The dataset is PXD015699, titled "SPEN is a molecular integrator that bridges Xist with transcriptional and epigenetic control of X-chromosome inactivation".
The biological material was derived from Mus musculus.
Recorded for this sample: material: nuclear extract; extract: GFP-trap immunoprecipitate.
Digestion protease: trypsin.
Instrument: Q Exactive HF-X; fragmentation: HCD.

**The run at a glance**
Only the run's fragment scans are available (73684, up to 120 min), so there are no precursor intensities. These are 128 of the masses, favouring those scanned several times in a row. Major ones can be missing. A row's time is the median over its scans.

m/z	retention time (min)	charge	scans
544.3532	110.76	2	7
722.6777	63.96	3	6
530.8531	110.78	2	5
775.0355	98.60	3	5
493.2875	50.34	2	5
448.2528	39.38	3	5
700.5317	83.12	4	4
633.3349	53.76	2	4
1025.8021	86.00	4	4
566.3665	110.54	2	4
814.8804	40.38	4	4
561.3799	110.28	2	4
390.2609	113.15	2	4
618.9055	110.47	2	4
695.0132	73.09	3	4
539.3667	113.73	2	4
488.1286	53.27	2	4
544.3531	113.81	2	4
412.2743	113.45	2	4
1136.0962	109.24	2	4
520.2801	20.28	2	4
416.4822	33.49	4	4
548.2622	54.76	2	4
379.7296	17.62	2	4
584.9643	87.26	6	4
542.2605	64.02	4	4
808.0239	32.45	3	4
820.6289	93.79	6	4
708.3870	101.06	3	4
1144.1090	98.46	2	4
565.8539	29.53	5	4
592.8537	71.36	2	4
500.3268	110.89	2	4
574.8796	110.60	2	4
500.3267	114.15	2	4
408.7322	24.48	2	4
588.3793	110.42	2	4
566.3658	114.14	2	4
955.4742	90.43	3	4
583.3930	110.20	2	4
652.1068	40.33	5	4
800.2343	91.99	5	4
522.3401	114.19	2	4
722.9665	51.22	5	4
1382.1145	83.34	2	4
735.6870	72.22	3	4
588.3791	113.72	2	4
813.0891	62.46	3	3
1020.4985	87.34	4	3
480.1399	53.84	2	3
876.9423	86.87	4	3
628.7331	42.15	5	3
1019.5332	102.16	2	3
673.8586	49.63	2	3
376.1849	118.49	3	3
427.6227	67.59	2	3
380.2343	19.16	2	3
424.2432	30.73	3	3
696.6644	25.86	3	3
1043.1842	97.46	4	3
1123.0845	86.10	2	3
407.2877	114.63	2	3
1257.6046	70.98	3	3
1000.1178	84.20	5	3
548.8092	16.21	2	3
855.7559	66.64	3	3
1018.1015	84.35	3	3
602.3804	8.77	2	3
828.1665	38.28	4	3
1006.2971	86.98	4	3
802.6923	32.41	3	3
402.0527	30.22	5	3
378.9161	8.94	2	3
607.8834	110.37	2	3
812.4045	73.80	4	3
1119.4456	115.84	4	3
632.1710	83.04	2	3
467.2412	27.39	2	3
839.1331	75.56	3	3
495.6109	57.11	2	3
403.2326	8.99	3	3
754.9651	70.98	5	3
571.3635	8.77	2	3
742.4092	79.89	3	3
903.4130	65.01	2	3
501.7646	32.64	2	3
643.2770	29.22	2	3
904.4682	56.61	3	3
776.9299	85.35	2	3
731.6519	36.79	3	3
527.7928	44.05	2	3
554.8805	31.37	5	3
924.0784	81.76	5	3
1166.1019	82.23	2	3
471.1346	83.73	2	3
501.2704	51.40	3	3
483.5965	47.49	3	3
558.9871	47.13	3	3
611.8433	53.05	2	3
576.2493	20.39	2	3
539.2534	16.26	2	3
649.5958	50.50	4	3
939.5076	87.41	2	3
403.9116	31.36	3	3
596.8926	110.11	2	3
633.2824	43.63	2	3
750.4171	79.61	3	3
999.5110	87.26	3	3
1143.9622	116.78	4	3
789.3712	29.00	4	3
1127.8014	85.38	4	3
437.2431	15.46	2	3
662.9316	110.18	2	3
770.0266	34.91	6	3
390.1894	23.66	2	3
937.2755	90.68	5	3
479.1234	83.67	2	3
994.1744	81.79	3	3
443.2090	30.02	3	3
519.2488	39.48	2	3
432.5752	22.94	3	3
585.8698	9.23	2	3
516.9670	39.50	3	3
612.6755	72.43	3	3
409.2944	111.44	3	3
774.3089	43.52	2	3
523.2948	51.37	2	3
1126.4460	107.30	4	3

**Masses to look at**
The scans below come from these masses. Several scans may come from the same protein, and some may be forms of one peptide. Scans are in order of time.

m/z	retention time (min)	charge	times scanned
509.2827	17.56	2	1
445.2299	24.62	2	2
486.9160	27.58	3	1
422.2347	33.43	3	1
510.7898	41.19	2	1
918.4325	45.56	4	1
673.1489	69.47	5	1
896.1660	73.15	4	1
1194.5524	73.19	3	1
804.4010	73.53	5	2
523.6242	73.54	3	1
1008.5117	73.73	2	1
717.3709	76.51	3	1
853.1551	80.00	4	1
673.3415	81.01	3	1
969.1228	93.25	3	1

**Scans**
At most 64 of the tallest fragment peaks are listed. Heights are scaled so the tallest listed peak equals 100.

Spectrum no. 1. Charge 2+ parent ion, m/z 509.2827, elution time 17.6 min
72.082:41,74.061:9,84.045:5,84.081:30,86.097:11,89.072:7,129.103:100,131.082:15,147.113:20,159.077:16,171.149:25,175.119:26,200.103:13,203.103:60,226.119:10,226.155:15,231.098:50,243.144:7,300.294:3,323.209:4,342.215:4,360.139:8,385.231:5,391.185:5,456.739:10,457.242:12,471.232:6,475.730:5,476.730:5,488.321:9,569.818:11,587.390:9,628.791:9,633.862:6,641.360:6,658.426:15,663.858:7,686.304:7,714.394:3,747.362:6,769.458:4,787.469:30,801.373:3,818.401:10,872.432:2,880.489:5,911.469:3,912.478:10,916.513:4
Ranked matches:
1. TEEAVNKVK, 99%
Annotation: y1 = 147.11, y4 = 488.32, y5 = 587.39, y6 = 658.43, y7 = 787.47, y8 = 916.51, b2 = 231.10, b3 = 360.14, y1-H2O = 129.10, y7-H2O = 769.46, y7-H2O++ = 385.23, a1 = 74.06, a2 = 203.10, int VNK = 342.22, imm(V) = 72.08, imm(E-H2O) = 84.05, imm(K-NH3) = 84.08

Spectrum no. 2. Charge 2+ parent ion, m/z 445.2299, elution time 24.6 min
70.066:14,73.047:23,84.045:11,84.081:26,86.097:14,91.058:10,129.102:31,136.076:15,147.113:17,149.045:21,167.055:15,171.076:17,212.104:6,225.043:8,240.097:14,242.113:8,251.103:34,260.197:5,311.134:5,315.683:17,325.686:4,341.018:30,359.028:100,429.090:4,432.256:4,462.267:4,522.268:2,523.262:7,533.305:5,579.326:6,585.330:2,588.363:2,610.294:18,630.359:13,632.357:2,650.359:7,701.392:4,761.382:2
Ranked matches:
1. (pyro)-QQAFREK, 90%
Annotation: y1 = 147.11, y3 = 432.26, y4 = 579.33, y5 = 650.36, y5++ = 325.69, b2 = 240.10, b3 = 311.13, y1-H2O = 129.10, y5-H2O = 632.36, y6-NH3 = 761.38, a1 = 84.05, a2 = 212.10, imm(K-NH3) = 84.08

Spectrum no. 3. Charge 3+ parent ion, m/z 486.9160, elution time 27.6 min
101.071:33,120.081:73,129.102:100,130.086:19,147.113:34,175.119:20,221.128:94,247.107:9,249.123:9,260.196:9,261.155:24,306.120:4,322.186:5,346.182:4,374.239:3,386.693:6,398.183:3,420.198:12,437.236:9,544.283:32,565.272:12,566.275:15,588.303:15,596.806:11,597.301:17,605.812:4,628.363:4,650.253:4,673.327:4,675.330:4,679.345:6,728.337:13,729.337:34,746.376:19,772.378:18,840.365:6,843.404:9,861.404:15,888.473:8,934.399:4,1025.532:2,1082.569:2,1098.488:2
Ranked matches:
1. TFQGHTNEVNAIK, 99%
Annotation: y1 = 147.11, y2 = 260.20, y8 = 888.47, y9 = 1025.53, y11++ = 605.81, y12++ = 679.35, b2 = 249.12, y1-H2O = 129.10, y1-NH3 = 130.09, y11-H2O++ = 596.81, y11-NH3++ = 597.30, a2 = 221.13, imm(Q) = 101.07, imm(F) = 120.08

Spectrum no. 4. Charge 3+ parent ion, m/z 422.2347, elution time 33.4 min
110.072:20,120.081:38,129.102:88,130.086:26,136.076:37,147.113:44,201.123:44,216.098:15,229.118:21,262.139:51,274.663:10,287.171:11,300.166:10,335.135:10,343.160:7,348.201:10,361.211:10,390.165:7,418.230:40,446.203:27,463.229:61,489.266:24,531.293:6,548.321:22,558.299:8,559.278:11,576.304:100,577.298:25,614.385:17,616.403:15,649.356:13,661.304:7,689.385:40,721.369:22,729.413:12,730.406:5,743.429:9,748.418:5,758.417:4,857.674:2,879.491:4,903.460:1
Ranked matches:
1. KGNYILSAGVDK, 99%
Annotation: y1 = 147.11, y2 = 262.14, y3 = 361.21, y4 = 418.23, y5 = 489.27, b3 = 300.17, b4 = 463.23, y1-H2O = 129.10, y1-NH3 = 130.09, b4-NH3 = 446.20, b5-H2O = 558.30, b7-H2O = 758.42, int LS = 201.12, int SAG = 216.10, int GNY = 335.14, int AGVD = 343.16, imm(Y) = 136.08

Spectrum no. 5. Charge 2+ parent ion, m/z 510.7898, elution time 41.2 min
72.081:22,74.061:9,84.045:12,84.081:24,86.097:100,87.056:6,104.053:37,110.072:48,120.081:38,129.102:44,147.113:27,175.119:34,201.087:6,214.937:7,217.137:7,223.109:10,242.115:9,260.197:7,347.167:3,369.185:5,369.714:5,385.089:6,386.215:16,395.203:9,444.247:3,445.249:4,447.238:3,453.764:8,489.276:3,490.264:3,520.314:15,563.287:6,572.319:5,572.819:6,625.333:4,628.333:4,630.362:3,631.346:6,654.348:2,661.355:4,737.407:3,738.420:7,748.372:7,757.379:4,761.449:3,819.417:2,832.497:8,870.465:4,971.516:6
Ranked matches:
1. STALQPYIK, 85%
2. none of these, 15%
Annotation: y1 = 147.11, y2 = 260.20, y4 = 520.31, y6 = 761.45, y7 = 832.50, y1-H2O = 129.10, y5-NH3 = 631.35, b3-H2O = 242.12, imm(T) = 74.06, imm(Q-NH3) = 84.05, imm(K-NH3) = 84.08, imm(L/I) = 86.10

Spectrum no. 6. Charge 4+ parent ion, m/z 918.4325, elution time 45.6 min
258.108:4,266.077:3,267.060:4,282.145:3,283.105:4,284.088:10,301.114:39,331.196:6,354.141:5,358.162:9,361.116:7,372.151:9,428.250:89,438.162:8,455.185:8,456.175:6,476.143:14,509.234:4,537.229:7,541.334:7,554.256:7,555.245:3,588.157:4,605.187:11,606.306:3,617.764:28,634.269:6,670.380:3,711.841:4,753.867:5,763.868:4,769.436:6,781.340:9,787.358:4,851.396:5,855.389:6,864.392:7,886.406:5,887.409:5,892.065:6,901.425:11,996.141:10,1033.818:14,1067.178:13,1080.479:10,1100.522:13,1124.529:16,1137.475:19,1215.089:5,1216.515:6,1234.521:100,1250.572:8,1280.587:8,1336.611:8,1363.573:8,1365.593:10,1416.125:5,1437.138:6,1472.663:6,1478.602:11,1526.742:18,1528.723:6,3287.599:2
Ranked matches:
1. NGEATVNGEENGAHAINNHSKPMEIDGDVEIPPSK, 90%
Annotation: y3 = 331.20, y4 = 428.25, y5 = 541.33, y6 = 670.38, y7 = 769.44, y14 = 1526.74, y14++ = 763.87, y29+++ = 1033.82, y31+++ = 1100.52, b3 = 301.11, b4 = 372.15, b3-H2O = 283.11, b3-NH3 = 284.09, b4-H2O = 354.14, b5-H2O = 455.19, b5-NH3 = 456.18, b6-H2O = 554.26, b6-NH3 = 555.25, int GEA = 258.11, int PPS = 282.15, int EID = 358.16

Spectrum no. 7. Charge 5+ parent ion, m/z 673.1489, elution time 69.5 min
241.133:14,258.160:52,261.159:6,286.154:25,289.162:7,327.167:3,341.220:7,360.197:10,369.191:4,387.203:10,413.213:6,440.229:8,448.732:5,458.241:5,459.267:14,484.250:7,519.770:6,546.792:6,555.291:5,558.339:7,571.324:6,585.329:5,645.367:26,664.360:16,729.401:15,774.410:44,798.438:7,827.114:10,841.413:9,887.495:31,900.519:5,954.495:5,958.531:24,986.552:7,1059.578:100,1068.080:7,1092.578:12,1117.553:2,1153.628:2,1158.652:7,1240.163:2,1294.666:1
Ranked matches:
1. LAQQQANAAAAAAAAAATATSTAATTPAAAAQQNPPK, 60%
2. none of these, 40%
Annotation: y3 = 341.22, y11 = 1092.58, y11++ = 546.79, y13 = 1294.67

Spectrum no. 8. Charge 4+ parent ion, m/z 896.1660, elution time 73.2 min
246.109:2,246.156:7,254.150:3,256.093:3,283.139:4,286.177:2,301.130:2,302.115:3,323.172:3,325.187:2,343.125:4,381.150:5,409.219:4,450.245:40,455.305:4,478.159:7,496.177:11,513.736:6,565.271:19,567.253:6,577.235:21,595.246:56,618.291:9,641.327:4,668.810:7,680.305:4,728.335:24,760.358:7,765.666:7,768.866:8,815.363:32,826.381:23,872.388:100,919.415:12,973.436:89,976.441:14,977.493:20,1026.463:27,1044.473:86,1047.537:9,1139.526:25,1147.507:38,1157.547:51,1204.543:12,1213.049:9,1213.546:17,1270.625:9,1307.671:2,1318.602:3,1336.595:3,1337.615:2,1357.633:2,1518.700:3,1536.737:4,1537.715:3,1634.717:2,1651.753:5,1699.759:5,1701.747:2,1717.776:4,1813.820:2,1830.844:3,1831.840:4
Ranked matches:
1. EGGHDVPSNKDVTSLDWNSDGTLLATGSYDGFAR, 99%
Annotation: y2 = 246.16, y4 = 450.25, y5 = 565.27, y5++ = 283.14, y6 = 728.34, y7 = 815.36, y8 = 872.39, y9 = 973.44, y10 = 1044.47, y11 = 1157.55, b4 = 381.15, b5 = 496.18, b6 = 595.25, b12++ = 618.29, b13++ = 668.81, b15 = 1536.74, b15++ = 768.87, b16 = 1651.75, b16++ = 826.38, b17++ = 919.42, b18++ = 976.44, b19+++ = 680.31, b23++ = 1213.05, y10-H2O = 1026.46, y10-H2O++ = 513.74, y33-H2O++ = 1717.78, b6-H2O = 577.24, b13-H2O = 1318.60, b15-H2O = 1518.70, b15-NH3++ = 760.36, b16-NH3 = 1634.72, b22-H2O++ = 1147.51, b23-NH3++ = 1204.54, a6 = 567.25, int TGS = 246.11, int LAT = 286.18, int WN = 301.13, int DW = 302.12, int PSNKDV = 641.33, b23++ isotope = 1213.55

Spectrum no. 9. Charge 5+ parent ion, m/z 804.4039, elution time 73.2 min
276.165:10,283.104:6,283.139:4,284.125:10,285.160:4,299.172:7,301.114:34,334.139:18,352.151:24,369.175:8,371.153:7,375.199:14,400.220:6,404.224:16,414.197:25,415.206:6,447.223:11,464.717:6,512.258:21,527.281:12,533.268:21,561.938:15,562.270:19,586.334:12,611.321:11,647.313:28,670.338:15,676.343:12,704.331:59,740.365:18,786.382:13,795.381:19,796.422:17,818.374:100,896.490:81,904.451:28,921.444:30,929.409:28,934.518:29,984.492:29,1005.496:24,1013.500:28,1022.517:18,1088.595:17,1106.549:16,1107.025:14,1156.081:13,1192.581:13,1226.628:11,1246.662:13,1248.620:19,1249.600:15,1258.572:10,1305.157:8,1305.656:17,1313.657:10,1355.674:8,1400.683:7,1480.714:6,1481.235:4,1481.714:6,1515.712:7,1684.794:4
Ranked matches:
1. QTPSQYLAQHEHLLLNTSIASPADSSELLMEVHGNGK selected as M+2, 90%
Annotation: y4 = 375.20, y5 = 512.26, y6 = 611.32, y7 = 740.37, y9 = 984.49, y11 = 1226.63, y12 = 1313.66, y13 = 1400.68, y14 = 1515.71, y16+++ = 561.94, y18++ = 921.44, b4 = 414.20, b18-H2O++ = 1022.52, a3 = 299.17, y16+++ isotope = 562.27

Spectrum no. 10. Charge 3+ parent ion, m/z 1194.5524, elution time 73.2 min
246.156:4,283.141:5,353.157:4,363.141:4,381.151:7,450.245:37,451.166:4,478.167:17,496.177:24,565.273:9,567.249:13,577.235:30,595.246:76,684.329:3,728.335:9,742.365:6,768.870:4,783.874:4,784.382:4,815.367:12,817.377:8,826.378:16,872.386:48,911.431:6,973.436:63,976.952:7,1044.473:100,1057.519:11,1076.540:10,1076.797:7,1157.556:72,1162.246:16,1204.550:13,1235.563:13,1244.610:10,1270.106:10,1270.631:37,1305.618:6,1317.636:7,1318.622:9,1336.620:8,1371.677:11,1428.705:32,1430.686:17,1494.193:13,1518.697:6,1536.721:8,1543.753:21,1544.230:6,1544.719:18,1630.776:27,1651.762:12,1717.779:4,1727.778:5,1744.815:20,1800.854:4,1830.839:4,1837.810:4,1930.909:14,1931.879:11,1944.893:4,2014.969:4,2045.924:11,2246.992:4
Same neutral mass as scan 8, at another charge and at about the same time. Recurring here: scan 8's y5, y5++, y6, y7, y8, y9, y10 and y11.
Ranked matches:
1. EGGHDVPSNKDVTSLDWNSDGTLLATGSYDGFAR, 99%
Annotation: y2 = 246.16, y4 = 450.25, y5 = 565.27, y5++ = 283.14, y6 = 728.34, y7 = 815.37, y8 = 872.39, y9 = 973.44, y10 = 1044.47, y11 = 1157.56, y12 = 1270.63, y13 = 1371.68, y14 = 1428.71, y15 = 1543.75, y16 = 1630.78, y17 = 1744.82, y18 = 1930.91, y19 = 2045.92, y28++ = 1494.19, b4 = 381.15, b5 = 496.18, b6 = 595.25, b12 = 1235.56, b13 = 1336.62, b15 = 1536.72, b15++ = 768.87, b16 = 1651.76, b16++ = 826.38, b17 = 1837.81, y17-NH3 = 1727.78, y33-H2O++ = 1717.78, b4-H2O = 363.14, b5-H2O = 478.17, b6-H2O = 577.24, b13-H2O = 1318.62, b15-H2O = 1518.70, b16-H2O++ = 817.38, b23-NH3++ = 1204.55, a4 = 353.16, a6 = 567.25

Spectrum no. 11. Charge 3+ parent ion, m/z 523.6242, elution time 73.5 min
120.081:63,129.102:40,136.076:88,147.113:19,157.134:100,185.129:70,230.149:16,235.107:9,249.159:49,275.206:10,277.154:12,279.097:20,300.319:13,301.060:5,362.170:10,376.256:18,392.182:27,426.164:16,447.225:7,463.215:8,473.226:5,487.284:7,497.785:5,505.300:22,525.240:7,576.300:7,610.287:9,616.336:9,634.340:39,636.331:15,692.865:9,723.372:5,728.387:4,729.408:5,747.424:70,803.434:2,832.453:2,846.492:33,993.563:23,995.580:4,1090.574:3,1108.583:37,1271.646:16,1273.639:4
Ranked matches:
1. LALYDFVIEETKK, 99%
Annotation: y1 = 147.11, y2 = 275.21, y3 = 376.26, y4 = 505.30, y5 = 634.34, y6 = 747.42, y7 = 846.49, y8 = 993.56, y9 = 1108.58, y10 = 1271.65, y10++ = 636.33, y11++ = 692.87, y12++ = 728.39, b2 = 185.13, b5 = 576.30, b6 = 723.37, y1-H2O = 129.10, y4-H2O = 487.28, y5-H2O = 616.34, y6-H2O = 729.41, y9-H2O = 1090.57, a2 = 157.13, int TK = 230.15, int LY-CO = 249.16, int LY = 277.15, int YD = 279.10, int DFV = 362.17, int LYD = 392.18, int YDF = 426.16, int ALYD = 463.22, int IEET = 473.23, imm(F) = 120.08, imm(Y) = 136.08

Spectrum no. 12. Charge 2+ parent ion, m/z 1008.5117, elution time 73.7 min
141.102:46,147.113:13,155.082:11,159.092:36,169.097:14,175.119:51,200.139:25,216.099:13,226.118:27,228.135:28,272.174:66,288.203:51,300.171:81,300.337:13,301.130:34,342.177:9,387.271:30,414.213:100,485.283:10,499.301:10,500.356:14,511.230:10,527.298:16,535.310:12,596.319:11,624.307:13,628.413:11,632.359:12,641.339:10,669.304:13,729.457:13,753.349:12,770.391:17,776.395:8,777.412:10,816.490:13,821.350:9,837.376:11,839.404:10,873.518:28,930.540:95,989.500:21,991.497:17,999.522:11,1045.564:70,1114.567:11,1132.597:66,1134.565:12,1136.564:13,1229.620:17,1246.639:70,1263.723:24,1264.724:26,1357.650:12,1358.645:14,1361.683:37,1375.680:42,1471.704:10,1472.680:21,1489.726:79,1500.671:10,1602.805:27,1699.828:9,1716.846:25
Ranked matches:
1. IWNLNENSN(deam)GGSTQLVLR, 99%
Annotation: y1 = 175.12, y2 = 288.20, y3 = 387.27, y4 = 500.36, y5 = 628.41, y6 = 729.46, y7 = 816.49, y8 = 873.52, y9 = 930.54, y10 = 1045.56, y11 = 1132.60, y12 = 1246.64, y13 = 1375.68, y14 = 1489.73, y15 = 1602.81, y16 = 1716.85, b2 = 300.17, b3 = 414.21, b4 = 527.30, b5 = 641.34, b6 = 770.39, y12-NH3 = 1229.62, y13-NH3 = 1358.65, y14-H2O = 1471.70, y16-NH3 = 1699.83, a2 = 272.17, a4 = 499.30, int NL-CO = 200.14, int NL = 228.14, int WN = 301.13, int NLN = 342.18, imm(W) = 159.09

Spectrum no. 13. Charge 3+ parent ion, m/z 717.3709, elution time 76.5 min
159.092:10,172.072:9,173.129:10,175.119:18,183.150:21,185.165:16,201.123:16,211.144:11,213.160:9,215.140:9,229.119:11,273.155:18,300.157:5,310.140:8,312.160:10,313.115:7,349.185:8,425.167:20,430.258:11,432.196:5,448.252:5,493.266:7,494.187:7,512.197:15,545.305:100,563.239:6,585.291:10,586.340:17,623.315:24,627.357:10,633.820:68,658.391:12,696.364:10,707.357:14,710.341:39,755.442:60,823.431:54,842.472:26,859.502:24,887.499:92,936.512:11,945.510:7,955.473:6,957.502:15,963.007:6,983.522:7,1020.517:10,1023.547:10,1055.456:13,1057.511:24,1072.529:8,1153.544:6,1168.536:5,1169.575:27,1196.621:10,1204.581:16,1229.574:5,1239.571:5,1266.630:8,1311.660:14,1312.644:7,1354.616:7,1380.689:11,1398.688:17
Ranked matches:
1. LVGSEDLAVDQSIISPYTSR, 90%
Annotation: y1 = 175.12, y5 = 623.32, y5++ = 312.16, y6 = 710.34, y7 = 823.43, y8 = 936.51, y9 = 1023.55, y11 = 1266.63, y11++ = 633.82, b2 = 213.16, a2 = 185.17, int DLA = 300.16

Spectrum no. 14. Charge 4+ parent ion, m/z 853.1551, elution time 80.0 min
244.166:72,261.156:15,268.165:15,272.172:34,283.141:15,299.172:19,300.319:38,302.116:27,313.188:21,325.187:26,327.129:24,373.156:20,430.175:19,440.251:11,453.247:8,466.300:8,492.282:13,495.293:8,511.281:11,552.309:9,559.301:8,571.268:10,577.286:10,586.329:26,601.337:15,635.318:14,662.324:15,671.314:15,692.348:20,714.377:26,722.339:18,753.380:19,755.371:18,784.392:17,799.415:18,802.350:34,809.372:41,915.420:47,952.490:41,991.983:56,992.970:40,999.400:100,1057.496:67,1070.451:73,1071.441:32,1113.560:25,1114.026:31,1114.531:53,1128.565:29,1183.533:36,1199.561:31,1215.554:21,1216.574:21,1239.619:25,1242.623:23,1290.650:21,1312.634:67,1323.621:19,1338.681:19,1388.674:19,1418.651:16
Ranked matches:
1. TFQGHTNEVNAIKWDPSGMLLASCSDDMTLK, 90%
Annotation: y4 = 492.28, y6 = 722.34, y7 = 809.37, y9 = 999.40, y10 = 1070.45, y11 = 1183.53, b5 = 571.27, b11 = 1199.56, b12 = 1312.63, b18++ = 991.98, b19++ = 1057.50, b20++ = 1114.03, int NAI = 299.17, int PSGM = 373.16, b20++ isotope = 1114.53

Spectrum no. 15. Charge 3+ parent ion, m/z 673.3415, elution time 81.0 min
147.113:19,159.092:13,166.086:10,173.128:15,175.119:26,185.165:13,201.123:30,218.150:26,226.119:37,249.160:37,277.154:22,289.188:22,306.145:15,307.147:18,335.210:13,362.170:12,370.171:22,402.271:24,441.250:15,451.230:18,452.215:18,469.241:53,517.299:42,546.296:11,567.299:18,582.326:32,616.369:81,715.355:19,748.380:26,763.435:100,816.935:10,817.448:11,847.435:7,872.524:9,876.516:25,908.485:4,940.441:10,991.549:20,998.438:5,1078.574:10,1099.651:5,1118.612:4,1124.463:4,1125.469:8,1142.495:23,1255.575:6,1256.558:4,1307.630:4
Ranked matches:
1. SGPQVIENDSDLFVDLAAK, 99%
Annotation: y1 = 147.11, y2 = 218.15, y3 = 289.19, y4 = 402.27, y5 = 517.30, y6 = 616.37, y7 = 763.44, y8 = 876.52, y9 = 991.55, y10 = 1078.57, y12 = 1307.63, b4 = 370.17, b5 = 469.24, b6 = 582.33, b9 = 940.44, b11 = 1142.50, b12 = 1255.58, y2-NH3 = 201.12, b5-H2O = 451.23, b5-NH3 = 452.22, b11-NH3 = 1125.47, int PQ = 226.12, int FVD = 362.17

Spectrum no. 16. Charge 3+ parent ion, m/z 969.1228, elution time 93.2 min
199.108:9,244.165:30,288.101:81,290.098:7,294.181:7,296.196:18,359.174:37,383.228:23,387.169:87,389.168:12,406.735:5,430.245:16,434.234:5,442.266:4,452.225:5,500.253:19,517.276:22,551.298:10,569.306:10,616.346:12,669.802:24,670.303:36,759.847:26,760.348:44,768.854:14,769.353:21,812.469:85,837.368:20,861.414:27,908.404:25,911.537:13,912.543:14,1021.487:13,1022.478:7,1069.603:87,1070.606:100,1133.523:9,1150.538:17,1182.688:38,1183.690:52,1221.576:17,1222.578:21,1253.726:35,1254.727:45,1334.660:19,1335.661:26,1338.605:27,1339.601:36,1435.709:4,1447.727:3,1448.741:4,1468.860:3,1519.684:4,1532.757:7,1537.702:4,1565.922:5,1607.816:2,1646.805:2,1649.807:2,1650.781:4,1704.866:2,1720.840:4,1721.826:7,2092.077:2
Ranked matches:
1. GHESEVFICAWNPVSDLLASGSGDSTAR, 90%
Annotation: y4 = 434.23, y9 = 837.37, y10 = 908.40, y11 = 1021.49, y15 = 1435.71, y16 = 1532.76, y17 = 1646.81, y25+++ = 861.41, b22++ = 1150.54

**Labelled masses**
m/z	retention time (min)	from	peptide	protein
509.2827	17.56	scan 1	TEEAVNKVK	Cbfa2t2
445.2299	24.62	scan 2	(pyro)-QQAFREK	Tbl1x
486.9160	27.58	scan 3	TFQGHTNEVNAIK	Tbl1x (or a close relative)
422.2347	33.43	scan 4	KGNYILSAGVDK	Tbl1x
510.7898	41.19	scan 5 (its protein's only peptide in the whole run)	STALQPYIK	Arhgap35 (rests on one peptide)
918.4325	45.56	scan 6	NGEATVNGEENGAHAINNHSKPMEIDGDVEIPPSK	Tbl1x
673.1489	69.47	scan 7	LAQQQANAAAAAAAAAATATSTAATTPAAAAQQNPPK (uncertain)	Tbl1x, if the peptide is right
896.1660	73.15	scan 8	EGGHDVPSNKDVTSLDWNSDGTLLATGSYDGFAR	Tbl1x
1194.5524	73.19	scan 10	EGGHDVPSNKDVTSLDWNSDGTLLATGSYDGFAR	Tbl1x
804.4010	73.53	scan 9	QTPSQYLAQHEHLLLNTSIASPADSSELLMEVHGNGK selected as M+2	Cbfa2t2
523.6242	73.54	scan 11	LALYDFVIEETKK	Snrnp48
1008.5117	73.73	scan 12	IWNLNENSN(deam)GGSTQLVLR	Tbl1x
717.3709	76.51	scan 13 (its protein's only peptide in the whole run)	LVGSEDLAVDQSIISPYTSR	Kat14 (rests on one peptide)
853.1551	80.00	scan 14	TFQGHTNEVNAIKWDPSGMLLASCSDDMTLK	Tbl1x
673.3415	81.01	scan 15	SGPQVIENDSDLFVDLAAK	Snrnp48
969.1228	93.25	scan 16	GHESEVFICAWNPVSDLLASGSGDSTAR	Tbl1x (or a close relative)

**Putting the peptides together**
- Scans 1 and 9: 2 peptides of Protein CBFA2T2 (Cbfa2t2, O70374). These scans cover residues 189-225 and 432-440 of its 594 residues.
- Scans 2, 3, 4, 6, 8, 10, 12, 14 and 16: 8 peptides of F-box-like/WD repeat-containing protein TBL1X (Tbl1x, Q9QXE7). These scans cover residues 96-102, 140-174, 180-225, 230-263, 290-301 and 357-387 of its 527 residues. 2 of the peptides could also come from a close relative. Scan 7 may belong here too.
- Scans 11 and 15: 2 peptides of U11/U12 small nuclear ribonucleoprotein 48 kDa protein (Snrnp48, Q9D361). These scans cover residues 162-174 and 177-195 of its 337 residues.